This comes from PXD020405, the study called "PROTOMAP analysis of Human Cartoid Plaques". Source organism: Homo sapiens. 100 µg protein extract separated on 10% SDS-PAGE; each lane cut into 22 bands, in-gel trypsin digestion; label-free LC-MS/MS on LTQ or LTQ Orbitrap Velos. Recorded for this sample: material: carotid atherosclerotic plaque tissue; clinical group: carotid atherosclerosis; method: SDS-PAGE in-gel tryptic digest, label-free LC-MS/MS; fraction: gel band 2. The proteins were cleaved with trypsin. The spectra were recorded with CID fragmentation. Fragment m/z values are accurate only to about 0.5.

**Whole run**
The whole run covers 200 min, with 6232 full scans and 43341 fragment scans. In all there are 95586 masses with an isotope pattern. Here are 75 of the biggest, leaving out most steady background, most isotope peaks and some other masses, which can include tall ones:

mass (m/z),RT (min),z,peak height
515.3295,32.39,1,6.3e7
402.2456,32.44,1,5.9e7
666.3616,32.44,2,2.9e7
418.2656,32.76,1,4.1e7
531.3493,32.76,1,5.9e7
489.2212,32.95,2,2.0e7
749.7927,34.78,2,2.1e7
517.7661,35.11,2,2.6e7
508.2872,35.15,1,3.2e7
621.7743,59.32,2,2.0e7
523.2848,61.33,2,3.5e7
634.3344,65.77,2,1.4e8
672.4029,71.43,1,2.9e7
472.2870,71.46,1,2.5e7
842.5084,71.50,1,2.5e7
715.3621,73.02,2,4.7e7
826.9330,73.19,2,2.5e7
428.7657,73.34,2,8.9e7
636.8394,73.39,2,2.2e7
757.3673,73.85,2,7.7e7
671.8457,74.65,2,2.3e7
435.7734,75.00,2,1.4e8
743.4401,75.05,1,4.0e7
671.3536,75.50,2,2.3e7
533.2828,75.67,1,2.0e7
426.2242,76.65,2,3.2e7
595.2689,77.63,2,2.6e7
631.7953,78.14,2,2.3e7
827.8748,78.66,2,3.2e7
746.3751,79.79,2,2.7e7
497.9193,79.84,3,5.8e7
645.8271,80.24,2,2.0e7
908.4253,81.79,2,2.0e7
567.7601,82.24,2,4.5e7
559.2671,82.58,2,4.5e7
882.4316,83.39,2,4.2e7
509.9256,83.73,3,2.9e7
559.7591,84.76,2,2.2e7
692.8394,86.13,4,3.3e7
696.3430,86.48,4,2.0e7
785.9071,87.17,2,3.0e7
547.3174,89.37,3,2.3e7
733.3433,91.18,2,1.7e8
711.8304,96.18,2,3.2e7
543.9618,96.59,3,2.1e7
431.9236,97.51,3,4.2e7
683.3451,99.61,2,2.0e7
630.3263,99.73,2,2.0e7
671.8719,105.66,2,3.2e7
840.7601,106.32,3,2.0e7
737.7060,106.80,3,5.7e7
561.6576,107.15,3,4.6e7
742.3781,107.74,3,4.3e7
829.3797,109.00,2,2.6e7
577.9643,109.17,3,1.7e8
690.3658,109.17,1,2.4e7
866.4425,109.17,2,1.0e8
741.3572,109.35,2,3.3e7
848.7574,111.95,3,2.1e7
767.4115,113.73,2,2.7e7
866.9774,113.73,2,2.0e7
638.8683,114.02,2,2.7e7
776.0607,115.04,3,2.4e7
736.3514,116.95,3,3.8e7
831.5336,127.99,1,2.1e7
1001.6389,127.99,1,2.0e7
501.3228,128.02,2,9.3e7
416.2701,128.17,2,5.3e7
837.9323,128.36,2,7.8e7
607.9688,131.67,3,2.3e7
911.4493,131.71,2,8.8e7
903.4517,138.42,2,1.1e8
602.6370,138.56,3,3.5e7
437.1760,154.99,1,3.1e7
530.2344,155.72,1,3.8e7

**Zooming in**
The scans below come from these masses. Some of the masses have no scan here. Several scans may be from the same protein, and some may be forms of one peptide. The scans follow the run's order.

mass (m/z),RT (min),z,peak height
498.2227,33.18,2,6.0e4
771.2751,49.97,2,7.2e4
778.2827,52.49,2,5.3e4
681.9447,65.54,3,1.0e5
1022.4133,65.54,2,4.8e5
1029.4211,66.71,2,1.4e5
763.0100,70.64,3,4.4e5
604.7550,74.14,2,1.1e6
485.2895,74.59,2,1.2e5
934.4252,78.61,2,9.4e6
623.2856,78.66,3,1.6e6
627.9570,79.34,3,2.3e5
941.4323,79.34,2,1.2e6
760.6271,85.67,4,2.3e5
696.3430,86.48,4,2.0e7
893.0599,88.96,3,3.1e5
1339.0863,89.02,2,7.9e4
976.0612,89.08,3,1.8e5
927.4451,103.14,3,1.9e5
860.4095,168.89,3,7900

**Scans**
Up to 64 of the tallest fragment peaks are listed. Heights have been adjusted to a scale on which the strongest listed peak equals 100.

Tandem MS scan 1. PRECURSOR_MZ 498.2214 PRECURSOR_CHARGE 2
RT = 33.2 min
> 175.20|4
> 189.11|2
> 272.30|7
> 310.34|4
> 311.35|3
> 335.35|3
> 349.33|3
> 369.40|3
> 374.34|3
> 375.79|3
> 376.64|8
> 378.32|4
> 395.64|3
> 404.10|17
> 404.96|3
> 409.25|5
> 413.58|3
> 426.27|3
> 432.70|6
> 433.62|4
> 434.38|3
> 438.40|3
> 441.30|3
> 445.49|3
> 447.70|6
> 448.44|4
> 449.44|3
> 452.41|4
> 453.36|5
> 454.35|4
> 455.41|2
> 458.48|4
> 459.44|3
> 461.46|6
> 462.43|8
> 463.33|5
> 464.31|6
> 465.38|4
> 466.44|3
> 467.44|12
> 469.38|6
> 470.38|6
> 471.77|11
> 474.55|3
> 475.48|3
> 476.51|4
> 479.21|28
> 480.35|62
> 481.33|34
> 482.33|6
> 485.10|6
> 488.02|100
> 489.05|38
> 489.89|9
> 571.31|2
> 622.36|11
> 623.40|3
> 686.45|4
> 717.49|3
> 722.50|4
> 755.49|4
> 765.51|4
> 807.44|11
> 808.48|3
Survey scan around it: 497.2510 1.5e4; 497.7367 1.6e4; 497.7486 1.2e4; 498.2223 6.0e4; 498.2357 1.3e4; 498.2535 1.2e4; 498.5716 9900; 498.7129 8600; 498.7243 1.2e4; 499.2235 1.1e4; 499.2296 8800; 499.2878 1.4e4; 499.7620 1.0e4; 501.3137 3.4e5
What each peak is:
  175.20 y1+
  349.33 y2+
  462.43 y3+
  622.36 y4+
  807.44 y6+
  404.10 y6++
  189.11 b2+
  374.34 b4+
  623.40 y4+ M+1
  808.48 y6+ M+1
Best match: TSGQC(cam)LC(pam)R
ID confidence: fairly confident

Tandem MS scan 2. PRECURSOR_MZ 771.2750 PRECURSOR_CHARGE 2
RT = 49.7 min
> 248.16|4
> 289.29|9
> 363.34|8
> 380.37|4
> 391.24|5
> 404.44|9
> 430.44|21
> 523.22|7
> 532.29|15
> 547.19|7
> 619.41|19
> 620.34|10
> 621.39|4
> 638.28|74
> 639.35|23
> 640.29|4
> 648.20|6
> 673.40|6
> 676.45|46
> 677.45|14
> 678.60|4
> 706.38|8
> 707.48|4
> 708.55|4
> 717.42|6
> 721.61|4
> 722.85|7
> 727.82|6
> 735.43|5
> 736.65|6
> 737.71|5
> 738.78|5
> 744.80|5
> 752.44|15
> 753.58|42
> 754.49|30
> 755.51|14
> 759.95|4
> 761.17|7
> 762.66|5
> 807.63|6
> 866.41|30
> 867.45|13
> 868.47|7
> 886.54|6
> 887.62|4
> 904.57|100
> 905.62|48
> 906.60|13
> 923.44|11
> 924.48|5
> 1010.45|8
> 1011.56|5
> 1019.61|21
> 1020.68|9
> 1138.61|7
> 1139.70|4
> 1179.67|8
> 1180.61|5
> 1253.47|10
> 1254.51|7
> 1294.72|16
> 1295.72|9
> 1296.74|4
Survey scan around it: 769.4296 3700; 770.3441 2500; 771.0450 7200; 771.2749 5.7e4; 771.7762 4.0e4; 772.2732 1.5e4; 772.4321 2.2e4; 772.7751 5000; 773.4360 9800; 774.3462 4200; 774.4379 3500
What each peak is:
  289.29 y3+
  532.29 y5+
  619.41 y6+
  676.45 y7+
  807.63 y8+
  904.57 y9+
  1019.61 y10+
  1179.67 y11+
  1294.72 y12+
  248.16 b2+
  363.34 b3+
  523.22 b4+
  638.28 b5+
  735.43 b6+
  866.41 b7+
  923.44 b8+
  1010.45 b9+
  1138.61 b10+
  1253.47 b11+
  886.54 y9-H2O+
  717.42 b6-H2O+
  404.44 y4+ or y8++
  639.35 b5+ M+1
  677.45 y7+ M+1
  867.45 b7+ M+1
  887.62 y9-H2O+ M+1
  905.62 y9+ M+1
  924.48 b8+ M+1
  1011.56 b9+ M+1
  1020.68 y10+ M+1
  1139.70 b10+ M+1
  1180.61 y11+ M+1
  1254.51 b11+ M+1
  1295.72 y12+ M+1
Best match: SC(cam)DC(cam)DPMGSQDGGR
ID confidence: confident

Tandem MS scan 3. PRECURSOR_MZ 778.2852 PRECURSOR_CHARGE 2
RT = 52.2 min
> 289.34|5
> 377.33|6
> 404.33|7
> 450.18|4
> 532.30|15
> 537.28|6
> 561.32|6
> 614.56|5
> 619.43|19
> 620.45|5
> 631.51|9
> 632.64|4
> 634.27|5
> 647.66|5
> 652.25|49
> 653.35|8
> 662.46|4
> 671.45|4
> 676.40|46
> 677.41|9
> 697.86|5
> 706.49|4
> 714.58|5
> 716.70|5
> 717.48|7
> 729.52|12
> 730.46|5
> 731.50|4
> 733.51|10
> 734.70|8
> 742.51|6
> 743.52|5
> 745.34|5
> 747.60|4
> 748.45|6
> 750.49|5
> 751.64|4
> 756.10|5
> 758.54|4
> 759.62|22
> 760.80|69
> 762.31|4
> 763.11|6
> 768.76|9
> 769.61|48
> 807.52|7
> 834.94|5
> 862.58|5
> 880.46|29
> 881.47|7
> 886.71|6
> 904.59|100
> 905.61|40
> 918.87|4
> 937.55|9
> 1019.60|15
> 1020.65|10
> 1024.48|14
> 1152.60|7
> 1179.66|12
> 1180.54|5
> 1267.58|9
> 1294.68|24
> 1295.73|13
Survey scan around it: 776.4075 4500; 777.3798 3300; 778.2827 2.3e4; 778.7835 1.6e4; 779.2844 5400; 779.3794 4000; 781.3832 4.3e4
Relative to scan 2, this peptide measures about 14.02 Da heavier. The peaks in common include that scan's y5+, y6+, y7+, y8+, y9+, y10+, y11+ and y12+. Shifted by that mass: that scan's b3+ to 377.33, b4+ to 537.28, b5+ to 652.25, b7+ to 880.46, b8+ to 937.55.
What each peak is:
  289.34 y3+
  404.33 y4+
  532.30 y5+
  619.43 y6+
  676.40 y7+
  807.52 y8+
  904.59 y9+
  1019.60 y10+
  1179.66 y11+
  1294.68 y12+
  377.33 b3+
  537.28 b4+
  652.25 b5+
  880.46 b7+
  937.55 b8+
  1024.48 b9+
  1152.60 b10+
  1267.58 b11+
  634.27 b5-H2O+
  769.61 precursor-H2O++
  620.45 y6+ M+1
  653.35 b5+ M+1
  677.41 y7+ M+1
  881.47 b7+ M+1
  905.61 y9+ M+1
  1020.65 y10+ M+1
  1180.54 y11+ M+1
  1295.73 y12+ M+1
Best match: SC(pam)DC(cam)DPMGSQDGGR
ID confidence: fairly confident

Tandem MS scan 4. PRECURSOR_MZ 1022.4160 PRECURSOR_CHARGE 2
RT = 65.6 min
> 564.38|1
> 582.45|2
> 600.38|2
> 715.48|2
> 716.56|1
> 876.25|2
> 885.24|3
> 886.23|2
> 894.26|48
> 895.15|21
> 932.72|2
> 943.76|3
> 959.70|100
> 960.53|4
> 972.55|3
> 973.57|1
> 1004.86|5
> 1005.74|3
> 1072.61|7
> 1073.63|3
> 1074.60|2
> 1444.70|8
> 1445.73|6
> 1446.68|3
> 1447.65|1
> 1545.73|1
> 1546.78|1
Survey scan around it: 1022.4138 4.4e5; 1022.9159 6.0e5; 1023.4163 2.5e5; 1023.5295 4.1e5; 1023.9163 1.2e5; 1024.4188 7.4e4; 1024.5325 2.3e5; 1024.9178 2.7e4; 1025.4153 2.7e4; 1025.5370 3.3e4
What each peak is:
  1072.61 y9+
  1444.70 y12+
  894.26 y16++
  943.76 y17++
  600.38 b7+
  972.55 b10+
  582.45 b7-H2O+
  973.57 b10+ M+1
  1073.63 y9+ M+1
  1445.73 y12+ M+1
Best match: GTVPGSTPC(cam)DPNSGSC(cam)YC(cam)K
ID confidence: fairly confident

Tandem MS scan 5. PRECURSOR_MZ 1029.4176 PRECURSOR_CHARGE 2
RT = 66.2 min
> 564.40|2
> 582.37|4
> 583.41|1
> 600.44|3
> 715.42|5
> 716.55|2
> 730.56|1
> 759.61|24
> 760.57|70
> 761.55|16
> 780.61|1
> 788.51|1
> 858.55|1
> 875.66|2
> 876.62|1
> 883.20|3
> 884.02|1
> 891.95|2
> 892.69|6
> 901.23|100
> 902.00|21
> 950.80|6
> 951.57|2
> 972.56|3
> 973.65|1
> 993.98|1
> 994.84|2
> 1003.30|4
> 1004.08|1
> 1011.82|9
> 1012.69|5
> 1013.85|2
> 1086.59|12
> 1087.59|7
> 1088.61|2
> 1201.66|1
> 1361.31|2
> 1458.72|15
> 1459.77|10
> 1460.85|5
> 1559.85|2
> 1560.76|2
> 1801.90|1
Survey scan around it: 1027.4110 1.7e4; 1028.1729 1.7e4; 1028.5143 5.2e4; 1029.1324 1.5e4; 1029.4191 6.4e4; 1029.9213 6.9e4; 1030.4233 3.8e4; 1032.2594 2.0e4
Against scan 4, this peptide measures about 14.00 Da heavier. The peaks in common include scan 4's b7+. Moved by the same mass, divided by the ion's charge: that scan's y9+ to 1086.59, y12+ to 1458.72, y16++ to 901.23, y17++ to 950.80.
What each peak is:
  788.51 y6+
  1086.59 y9+
  1458.72 y12+
  1559.85 y13+
  901.23 y16++
  950.80 y17++
  600.44 b7+
  891.95 y16-H2O++
  582.37 b7-H2O+
  583.41 b7-H2O+ M+1
  1087.59 y9+ M+1
  1459.77 y12+ M+1
Best match: GTVPGSTPC(cam)DPNSGSC(pam)YC(cam)K
ID confidence: leaning

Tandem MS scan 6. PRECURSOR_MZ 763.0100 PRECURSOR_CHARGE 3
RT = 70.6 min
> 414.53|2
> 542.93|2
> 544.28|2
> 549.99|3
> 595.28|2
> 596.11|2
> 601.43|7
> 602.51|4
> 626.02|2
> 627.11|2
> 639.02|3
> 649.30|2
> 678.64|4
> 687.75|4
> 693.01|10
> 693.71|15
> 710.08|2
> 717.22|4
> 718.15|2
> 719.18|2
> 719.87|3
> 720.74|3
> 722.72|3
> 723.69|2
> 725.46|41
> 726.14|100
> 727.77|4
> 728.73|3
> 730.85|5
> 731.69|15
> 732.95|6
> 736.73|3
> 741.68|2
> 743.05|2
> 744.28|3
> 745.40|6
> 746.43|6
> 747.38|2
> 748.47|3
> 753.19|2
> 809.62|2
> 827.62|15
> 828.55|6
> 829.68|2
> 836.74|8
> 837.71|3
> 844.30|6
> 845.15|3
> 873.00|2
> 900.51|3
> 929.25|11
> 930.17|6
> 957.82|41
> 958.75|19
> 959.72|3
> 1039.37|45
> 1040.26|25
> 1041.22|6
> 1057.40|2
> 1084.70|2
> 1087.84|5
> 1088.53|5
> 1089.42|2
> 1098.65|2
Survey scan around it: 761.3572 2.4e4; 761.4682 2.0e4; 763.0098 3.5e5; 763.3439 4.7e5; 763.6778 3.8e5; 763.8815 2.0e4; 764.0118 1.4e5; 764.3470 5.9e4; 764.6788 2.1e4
What each peak is:
  544.28 y5+
  601.43 y6+
  900.51 y15++
  929.25 y16++
  957.82 y17++
  1039.37 y18++
  693.01 y18+++
  725.46 y19+++
  730.85 b12++
  827.62 y8+ or y14-H2O++
Best match: LPYGGQC(cam)RPC(pam)PC(cam)PEGPGSQR
ID confidence: leaning

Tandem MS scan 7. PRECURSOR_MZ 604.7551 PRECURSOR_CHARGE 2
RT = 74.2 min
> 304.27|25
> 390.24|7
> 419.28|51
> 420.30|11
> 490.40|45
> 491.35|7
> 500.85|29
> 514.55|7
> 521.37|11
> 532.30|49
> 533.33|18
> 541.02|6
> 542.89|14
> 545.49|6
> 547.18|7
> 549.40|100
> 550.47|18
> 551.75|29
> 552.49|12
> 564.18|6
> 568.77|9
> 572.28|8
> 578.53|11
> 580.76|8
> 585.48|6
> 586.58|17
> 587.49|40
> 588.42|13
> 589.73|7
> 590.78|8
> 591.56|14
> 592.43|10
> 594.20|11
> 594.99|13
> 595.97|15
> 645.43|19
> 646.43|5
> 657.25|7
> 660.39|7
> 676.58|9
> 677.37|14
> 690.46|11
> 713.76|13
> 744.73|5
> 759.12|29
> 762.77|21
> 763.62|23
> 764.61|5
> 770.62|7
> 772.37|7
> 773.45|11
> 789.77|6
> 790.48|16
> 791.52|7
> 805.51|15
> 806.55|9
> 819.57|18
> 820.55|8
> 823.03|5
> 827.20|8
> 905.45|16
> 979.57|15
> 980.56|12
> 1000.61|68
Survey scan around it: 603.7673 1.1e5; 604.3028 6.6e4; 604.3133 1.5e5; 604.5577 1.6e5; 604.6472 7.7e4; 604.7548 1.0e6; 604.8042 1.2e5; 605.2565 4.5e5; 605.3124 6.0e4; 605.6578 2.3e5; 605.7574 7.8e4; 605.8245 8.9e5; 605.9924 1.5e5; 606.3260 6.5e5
What each peak is:
  304.27 y2+
  419.28 y3+
  532.30 y4+
  645.43 y5+
  819.57 y6+
  979.57 y7+
  490.40 y7++
  390.24 b3+
  564.18 b4+
  677.37 b5+
  790.48 b6+
  905.45 b7+
  547.18 b4-NH3+
  660.39 b5-NH3+
  772.37 b6-H2O+
  773.45 b6-NH3+
  595.97 precursor-H2O++
  420.30 y3+ M+1
  533.33 y4+ M+1
  646.43 y5+ M+1
  791.52 b6+ M+1
  820.55 y6+ M+1
Best match: DNC(cam)C(pam)ILDER
ID confidence: fairly confident

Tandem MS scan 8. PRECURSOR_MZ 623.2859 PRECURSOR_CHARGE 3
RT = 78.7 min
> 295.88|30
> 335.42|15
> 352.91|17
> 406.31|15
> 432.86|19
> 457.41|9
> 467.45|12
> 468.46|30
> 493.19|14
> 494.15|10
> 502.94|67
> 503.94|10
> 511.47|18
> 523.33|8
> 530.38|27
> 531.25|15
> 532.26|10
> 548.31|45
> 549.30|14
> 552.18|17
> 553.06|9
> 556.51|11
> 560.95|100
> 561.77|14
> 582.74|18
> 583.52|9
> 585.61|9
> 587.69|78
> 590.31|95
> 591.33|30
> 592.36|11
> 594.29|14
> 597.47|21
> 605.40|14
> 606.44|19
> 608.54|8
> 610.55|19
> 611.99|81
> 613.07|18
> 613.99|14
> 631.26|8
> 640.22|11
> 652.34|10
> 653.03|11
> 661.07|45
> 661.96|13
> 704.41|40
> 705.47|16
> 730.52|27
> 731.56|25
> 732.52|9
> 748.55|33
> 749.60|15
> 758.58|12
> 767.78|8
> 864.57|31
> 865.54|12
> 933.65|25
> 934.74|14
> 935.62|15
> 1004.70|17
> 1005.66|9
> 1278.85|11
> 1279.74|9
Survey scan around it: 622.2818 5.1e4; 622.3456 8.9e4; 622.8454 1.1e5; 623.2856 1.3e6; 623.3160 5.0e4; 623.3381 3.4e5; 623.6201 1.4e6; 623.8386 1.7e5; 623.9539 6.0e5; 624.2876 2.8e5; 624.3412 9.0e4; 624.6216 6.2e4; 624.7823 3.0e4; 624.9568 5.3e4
What each peak is:
  335.42 y2+
  406.31 y3+
  493.19 y4+
  590.31 y5+
  295.88 y5++
  704.41 y6+
  352.91 y6++
  864.57 y7+
  432.86 y7++
  935.62 y8+
  468.46 y8++
  560.95 y10++
  610.55 y11++
  661.07 y12++
  548.31 b5+
  748.55 b7+
  933.65 b9+
  467.45 b9++
  1004.70 b10+
  502.94 b10++
  582.74 b11++
  1278.85 b12+
  640.22 b12++
  767.78 b15++
  523.33 y9-H2O++
  530.38 b5-H2O+
  730.52 b7-H2O+
  758.58 b15-H2O++
  549.30 b5+ M+1
  591.33 y5+ M+1
  705.47 y6+ M+1
  749.60 b7+ M+1
  865.54 y7+ M+1
  934.74 b9+ M+1
  1005.66 b10+ M+1
  1279.74 b12+ M+1
Best match: SPYTVTVGQAC(cam)NPSAC(cam)R
ID confidence: confident

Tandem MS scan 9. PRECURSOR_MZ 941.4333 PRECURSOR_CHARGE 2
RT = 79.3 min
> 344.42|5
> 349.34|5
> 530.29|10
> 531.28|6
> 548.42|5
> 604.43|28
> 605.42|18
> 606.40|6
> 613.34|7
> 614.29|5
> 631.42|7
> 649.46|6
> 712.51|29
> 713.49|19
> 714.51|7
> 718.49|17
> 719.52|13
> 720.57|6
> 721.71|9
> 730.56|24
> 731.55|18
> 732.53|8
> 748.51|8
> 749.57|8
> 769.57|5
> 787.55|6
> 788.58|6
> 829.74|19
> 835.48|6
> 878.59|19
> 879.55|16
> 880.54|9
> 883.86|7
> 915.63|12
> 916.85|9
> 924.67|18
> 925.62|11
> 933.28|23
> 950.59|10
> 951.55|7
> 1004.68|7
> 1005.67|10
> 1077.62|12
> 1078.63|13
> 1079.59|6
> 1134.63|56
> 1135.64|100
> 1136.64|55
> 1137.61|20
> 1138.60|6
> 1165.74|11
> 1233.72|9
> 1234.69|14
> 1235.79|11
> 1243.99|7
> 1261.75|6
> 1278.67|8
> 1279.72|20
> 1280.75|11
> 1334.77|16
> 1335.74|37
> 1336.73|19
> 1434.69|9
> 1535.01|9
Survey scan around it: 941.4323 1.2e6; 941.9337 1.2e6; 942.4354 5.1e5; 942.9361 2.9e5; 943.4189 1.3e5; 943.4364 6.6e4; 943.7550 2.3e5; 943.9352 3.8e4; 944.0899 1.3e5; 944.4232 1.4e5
Compared with scan 8, the neutral mass is about 14.02 Da heavier. Shared peaks include scan 8's b5+, b7+, b10+ and b12+. Moved by the same mass: that scan's y2+ to 349.34, y5+ to 604.43, y6+ to 718.49, y7+ to 878.59.
What each peak is:
  349.34 y2+
  604.43 y5+
  718.49 y6+
  878.59 y7+
  1077.62 y9+
  1134.63 y10+
  1233.72 y11+
  1334.77 y12+
  548.42 b5+
  649.46 b6+
  748.51 b7+
  1004.68 b10+
  1278.67 b12+
  631.42 b6-H2O+
  730.56 b7-H2O+
  787.55 b8-H2O+
  915.63 b9-H2O+
  1261.75 b12-NH3+
  530.29 b5-H2O+ or y9-H2O++
Best match: SPYTVTVGQAC(cam)NPSAC(cam)R(me)
ID confidence: fairly confident

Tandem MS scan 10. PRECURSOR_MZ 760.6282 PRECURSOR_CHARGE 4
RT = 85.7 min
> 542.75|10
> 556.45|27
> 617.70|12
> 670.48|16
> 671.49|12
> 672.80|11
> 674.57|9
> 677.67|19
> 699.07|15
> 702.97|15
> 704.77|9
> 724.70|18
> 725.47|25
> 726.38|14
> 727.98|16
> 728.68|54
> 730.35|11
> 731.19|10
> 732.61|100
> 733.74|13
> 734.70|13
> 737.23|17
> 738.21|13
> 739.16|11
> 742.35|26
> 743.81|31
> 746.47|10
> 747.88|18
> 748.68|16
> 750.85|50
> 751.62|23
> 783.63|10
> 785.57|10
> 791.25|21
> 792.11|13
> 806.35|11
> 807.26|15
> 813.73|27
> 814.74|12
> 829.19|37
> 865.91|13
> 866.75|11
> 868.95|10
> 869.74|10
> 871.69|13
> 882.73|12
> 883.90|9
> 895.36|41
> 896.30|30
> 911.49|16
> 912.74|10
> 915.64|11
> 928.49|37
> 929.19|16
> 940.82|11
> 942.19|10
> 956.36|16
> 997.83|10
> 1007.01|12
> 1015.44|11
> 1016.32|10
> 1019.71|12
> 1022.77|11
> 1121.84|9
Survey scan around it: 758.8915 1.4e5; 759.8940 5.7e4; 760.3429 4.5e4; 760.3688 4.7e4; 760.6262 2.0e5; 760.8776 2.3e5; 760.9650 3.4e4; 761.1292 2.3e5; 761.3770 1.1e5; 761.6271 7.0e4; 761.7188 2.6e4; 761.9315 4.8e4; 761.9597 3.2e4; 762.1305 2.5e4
What each peak is:
  670.48 y6+
  783.63 y7+
  911.49 y8+
  813.73 y14++
  942.19 y16++
  1121.84 y19++
  829.19 y21+++
  895.36 y23+++
  928.49 y24+++
  556.45 b5+
Best match: EKVAQLEAQC(cam)QEPC(pam)KDTVQIHDITGK
ID confidence: leaning

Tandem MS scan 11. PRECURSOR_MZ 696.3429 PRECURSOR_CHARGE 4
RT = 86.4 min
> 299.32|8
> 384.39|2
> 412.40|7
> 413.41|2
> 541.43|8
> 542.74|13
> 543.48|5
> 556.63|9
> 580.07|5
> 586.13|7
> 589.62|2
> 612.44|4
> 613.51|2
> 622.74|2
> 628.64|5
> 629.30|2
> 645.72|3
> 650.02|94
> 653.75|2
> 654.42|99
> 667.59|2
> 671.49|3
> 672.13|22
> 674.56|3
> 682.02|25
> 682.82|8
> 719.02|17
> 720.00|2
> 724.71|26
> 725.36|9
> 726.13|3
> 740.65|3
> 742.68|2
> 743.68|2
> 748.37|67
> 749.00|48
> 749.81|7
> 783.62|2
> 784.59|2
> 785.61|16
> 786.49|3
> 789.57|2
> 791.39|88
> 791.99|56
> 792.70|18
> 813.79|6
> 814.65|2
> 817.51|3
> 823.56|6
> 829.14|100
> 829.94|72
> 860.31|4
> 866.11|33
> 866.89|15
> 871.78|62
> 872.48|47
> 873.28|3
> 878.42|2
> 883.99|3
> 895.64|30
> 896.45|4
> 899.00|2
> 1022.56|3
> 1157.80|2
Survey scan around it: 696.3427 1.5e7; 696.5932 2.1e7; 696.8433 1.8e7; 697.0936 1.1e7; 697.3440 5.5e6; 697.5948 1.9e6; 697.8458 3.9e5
What each peak is:
  556.63 y10++
  542.74 y14+++
  682.02 y17+++
  724.71 y18+++
  748.37 y19+++
  791.39 y20+++
  829.14 y21+++
  871.78 y22+++
  299.32 b3+
  412.40 b4+
  541.43 b5+
  612.44 b6+
  413.41 b4+ M+1
  613.51 b6+ M+1
Best match: VAQLEAQC(cam)QEPC(pam)KDTVQIHDITGK
ID confidence: leaning

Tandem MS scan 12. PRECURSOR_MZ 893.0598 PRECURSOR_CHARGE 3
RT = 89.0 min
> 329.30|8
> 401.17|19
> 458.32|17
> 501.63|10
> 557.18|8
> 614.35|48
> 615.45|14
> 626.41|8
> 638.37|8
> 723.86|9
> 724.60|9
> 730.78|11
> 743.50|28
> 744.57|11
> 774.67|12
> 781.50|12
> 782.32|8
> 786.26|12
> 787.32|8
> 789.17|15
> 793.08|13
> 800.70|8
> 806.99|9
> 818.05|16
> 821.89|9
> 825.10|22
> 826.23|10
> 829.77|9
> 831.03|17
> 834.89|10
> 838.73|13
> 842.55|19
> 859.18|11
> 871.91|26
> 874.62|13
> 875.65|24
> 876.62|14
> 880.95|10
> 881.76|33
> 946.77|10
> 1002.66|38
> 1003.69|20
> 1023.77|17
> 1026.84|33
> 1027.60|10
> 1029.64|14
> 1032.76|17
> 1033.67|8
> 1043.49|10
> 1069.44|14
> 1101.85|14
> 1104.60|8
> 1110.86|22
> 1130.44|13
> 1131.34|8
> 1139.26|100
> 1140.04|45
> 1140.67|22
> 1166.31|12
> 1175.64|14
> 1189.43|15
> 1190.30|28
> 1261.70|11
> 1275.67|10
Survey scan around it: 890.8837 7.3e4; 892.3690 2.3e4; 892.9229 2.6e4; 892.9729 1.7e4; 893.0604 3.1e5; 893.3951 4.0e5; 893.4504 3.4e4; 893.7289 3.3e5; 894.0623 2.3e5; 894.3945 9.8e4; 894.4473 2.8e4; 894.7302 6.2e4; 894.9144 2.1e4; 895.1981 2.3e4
What each peak is:
  329.30 y3+
  458.32 y4+
  614.35 y6+
  743.50 y7+
  842.55 y8+
  1002.66 y9+
  1261.70 y11+
  723.86 y13++
  774.67 y14++
  818.05 y15++
  881.76 y16++
  1026.84 y18++
  1139.26 y20++
  401.17 b4+
  626.41 b6+
  800.70 b7+
  1043.49 b9+
  789.17 b14++
  838.73 b15++
  1032.76 b18++
  1110.86 b20++
  1166.31 b21-H2O++
  615.45 y6+ M+1
  744.57 y7+ M+1
  1003.69 y9+ M+1
Best match: GIETPQC(pam)DQSTGQC(cam)VC(cam)VEGVEGPR
ID confidence: fairly confident

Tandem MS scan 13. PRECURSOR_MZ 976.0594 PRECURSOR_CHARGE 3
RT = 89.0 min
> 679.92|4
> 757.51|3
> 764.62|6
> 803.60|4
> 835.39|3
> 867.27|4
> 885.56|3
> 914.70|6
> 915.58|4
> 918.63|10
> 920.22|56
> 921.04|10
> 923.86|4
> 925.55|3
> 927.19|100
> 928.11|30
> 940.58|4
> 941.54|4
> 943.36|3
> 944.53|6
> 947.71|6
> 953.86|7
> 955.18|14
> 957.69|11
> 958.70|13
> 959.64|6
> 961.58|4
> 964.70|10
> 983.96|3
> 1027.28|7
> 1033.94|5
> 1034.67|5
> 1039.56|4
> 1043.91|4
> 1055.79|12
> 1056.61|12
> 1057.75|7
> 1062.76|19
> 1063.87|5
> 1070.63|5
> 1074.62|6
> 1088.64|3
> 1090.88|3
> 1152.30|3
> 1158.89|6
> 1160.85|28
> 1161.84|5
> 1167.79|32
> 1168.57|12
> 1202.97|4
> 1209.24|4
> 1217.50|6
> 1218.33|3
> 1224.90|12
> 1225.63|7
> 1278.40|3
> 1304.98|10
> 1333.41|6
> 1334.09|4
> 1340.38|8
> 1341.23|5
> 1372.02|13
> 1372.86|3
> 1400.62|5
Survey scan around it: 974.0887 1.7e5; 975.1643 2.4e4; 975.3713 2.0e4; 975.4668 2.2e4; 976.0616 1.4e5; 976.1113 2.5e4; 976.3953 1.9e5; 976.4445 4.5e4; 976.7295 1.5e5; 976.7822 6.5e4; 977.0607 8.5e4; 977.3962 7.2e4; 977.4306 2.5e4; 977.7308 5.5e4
What each peak is:
  920.22 y16++
  1055.79 y19++
  1160.85 y21++
  1217.50 y22++
  1304.98 y23++
  1340.38 y24++
Best match: SC(cam)AC(pam)NPLGTIPGGNPC(cam)DSETGHC(cam)YC(cam)K
ID confidence: tentative

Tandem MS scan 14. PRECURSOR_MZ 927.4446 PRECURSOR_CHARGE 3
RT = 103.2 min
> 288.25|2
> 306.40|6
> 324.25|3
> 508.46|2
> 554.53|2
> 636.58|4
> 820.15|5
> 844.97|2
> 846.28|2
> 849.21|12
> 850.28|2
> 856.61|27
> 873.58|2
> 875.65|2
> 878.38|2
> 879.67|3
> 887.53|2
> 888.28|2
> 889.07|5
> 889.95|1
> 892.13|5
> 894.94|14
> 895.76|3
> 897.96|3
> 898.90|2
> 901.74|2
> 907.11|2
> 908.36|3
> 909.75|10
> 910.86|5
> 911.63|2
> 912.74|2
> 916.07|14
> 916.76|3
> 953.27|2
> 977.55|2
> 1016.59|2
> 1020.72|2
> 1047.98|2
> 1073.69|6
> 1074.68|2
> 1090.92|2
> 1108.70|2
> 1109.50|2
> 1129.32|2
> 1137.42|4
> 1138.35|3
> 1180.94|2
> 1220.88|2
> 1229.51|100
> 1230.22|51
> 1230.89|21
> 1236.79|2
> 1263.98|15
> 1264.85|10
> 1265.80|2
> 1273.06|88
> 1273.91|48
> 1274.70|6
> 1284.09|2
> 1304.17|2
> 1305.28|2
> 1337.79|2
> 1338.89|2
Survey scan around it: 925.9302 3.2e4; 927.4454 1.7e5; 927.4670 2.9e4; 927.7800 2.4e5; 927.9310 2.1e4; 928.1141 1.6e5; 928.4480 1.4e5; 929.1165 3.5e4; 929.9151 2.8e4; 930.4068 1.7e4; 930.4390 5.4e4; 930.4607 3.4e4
What each peak is:
  879.67 y7+
  1337.79 y11+
  1108.70 y18++
  1229.51 y21++
  820.15 y21+++
  1273.06 y22++
  849.21 y22+++
  324.25 b3+
  1263.98 y22-H2O++
  306.40 b3-H2O+
  1338.89 y11+ M+1
Best match: VHSPSGALEE(me)C(cam)YVTEIDQDKYAVR
ID confidence: doubtful
Lower-ranked matches: VHSPSGALE(me)EC(cam)YVTEIDQDKYAVR [doubtful]; VHSPSGALEEC(cam)YVTE(me)IDQDKYAVR [doubtful]
The site of the modification is ambiguous.

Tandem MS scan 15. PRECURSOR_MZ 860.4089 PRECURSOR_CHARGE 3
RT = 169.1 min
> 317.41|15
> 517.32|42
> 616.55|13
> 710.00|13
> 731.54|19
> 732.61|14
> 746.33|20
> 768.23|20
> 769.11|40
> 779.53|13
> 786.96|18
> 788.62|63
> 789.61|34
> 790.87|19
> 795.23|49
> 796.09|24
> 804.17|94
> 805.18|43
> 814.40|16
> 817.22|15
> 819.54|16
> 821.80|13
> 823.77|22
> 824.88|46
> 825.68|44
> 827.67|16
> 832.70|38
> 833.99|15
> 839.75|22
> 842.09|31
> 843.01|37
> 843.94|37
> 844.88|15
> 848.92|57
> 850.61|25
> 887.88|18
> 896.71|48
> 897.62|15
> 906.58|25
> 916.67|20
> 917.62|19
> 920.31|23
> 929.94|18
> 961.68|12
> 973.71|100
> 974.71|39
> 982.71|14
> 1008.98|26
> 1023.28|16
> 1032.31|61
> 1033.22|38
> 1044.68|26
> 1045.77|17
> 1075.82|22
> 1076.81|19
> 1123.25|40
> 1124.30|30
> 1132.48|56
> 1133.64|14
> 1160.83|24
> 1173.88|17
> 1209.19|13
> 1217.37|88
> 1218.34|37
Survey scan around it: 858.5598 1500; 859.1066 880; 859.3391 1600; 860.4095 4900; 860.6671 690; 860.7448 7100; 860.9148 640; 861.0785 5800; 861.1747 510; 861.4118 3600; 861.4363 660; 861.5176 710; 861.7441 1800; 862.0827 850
What each peak is:
  317.41 y3+
  517.32 y5+
  616.55 y6+
  731.54 y7+
  788.62 y8+
  916.67 y9+
  973.71 y10+
  1044.68 y11+
  1173.88 y12+
  961.68 b8+
  804.17 b14++
  832.70 b15++
  896.71 b16++
  982.71 b18++
  1032.31 b19++
  1075.82 b20++
  1132.48 b21++
  1160.83 b22++
  1217.37 b23++
  1023.28 b19-H2O++
  789.61 y8+ M+1
  974.71 y10+ M+1
  1045.77 y11+ M+1
Best match: AHE(me)PTYFTVDC(cam)AEAGQGDVSIGIK
ID confidence: doubtful
Lower-ranked matches: AHEPTYFTVDC(cam)AE(me)AGQGDVSIGIK [doubtful]; AHEPTYFTVD(me)C(cam)AEAGQGDVSIGIK [doubtful]
The site of the modification is ambiguous.

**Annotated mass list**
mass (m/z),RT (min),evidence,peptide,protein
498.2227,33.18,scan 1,TSGQC(cam)LC(pam)R,LAMB2
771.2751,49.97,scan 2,SC(cam)DC(cam)DPMGSQDGGR,LAMB2
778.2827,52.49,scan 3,SC(pam)DC(cam)DPMGSQDGGR,LAMB2
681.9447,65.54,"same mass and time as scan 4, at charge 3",GTVPGSTPC(cam)DPNSGSC(cam)YC(cam)K,LAMB2
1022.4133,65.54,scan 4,GTVPGSTPC(cam)DPNSGSC(cam)YC(cam)K,LAMB2
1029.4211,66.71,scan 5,GTVPGSTPC(cam)DPNSGSC(pam)YC(cam)K (uncertain),"LAMB2, if the peptide is right"
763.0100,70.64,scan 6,LPYGGQC(cam)RPC(pam)PC(cam)PEGPGSQR (uncertain),"LAMB2, if the peptide is right"
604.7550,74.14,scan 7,DNC(cam)C(pam)ILDER,FGG
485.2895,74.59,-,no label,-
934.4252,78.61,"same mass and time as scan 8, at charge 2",SPYTVTVGQAC(cam)NPSAC(cam)R,FLNA
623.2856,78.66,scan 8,SPYTVTVGQAC(cam)NPSAC(cam)R,FLNA
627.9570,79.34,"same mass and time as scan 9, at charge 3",SPYTVTVGQAC(cam)NPSAC(cam)R(me),FLNA
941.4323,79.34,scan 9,SPYTVTVGQAC(cam)NPSAC(cam)R(me),FLNA
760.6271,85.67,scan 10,EKVAQLEAQC(cam)QEPC(pam)KDTVQIHDITGK (uncertain),"FGG, if the peptide is right"
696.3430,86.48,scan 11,VAQLEAQC(cam)QEPC(pam)KDTVQIHDITGK (uncertain),"FGG, if the peptide is right"
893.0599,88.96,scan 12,GIETPQC(pam)DQSTGQC(cam)VC(cam)VEGVEGPR,LAMB1
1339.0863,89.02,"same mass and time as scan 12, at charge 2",GIETPQC(pam)DQSTGQC(cam)VC(cam)VEGVEGPR,LAMB1
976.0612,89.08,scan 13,SC(cam)AC(pam)NPLGTIPGGNPC(cam)DSETGHC(cam)YC(cam)K (only a guess),"LAMB1, if the peptide is right"
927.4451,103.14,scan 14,VHSPSGALEE(me)C(cam)YVTEIDQDKYAVR (only a guess),"FLNA, if the peptide is right"
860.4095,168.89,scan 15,AHE(me)PTYFTVDC(cam)AEAGQGDVSIGIK (site uncertain),FLNA

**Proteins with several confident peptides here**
- Scans 1, 2, 3 and 4: 3 peptides of Laminin subunit beta-2 (LAMB2, P55268). These scans cover residues 409-422, 476-494 and 846-853 of its 1798 residues. Scans 5 and 6 may belong here too.
- Scans 8, 9 and 15: 2 peptides of Filamin-A (FLNA, P21333). These scans cover residues 468-484 and 786-809 of its 2647 residues. Scan 14 may belong here too.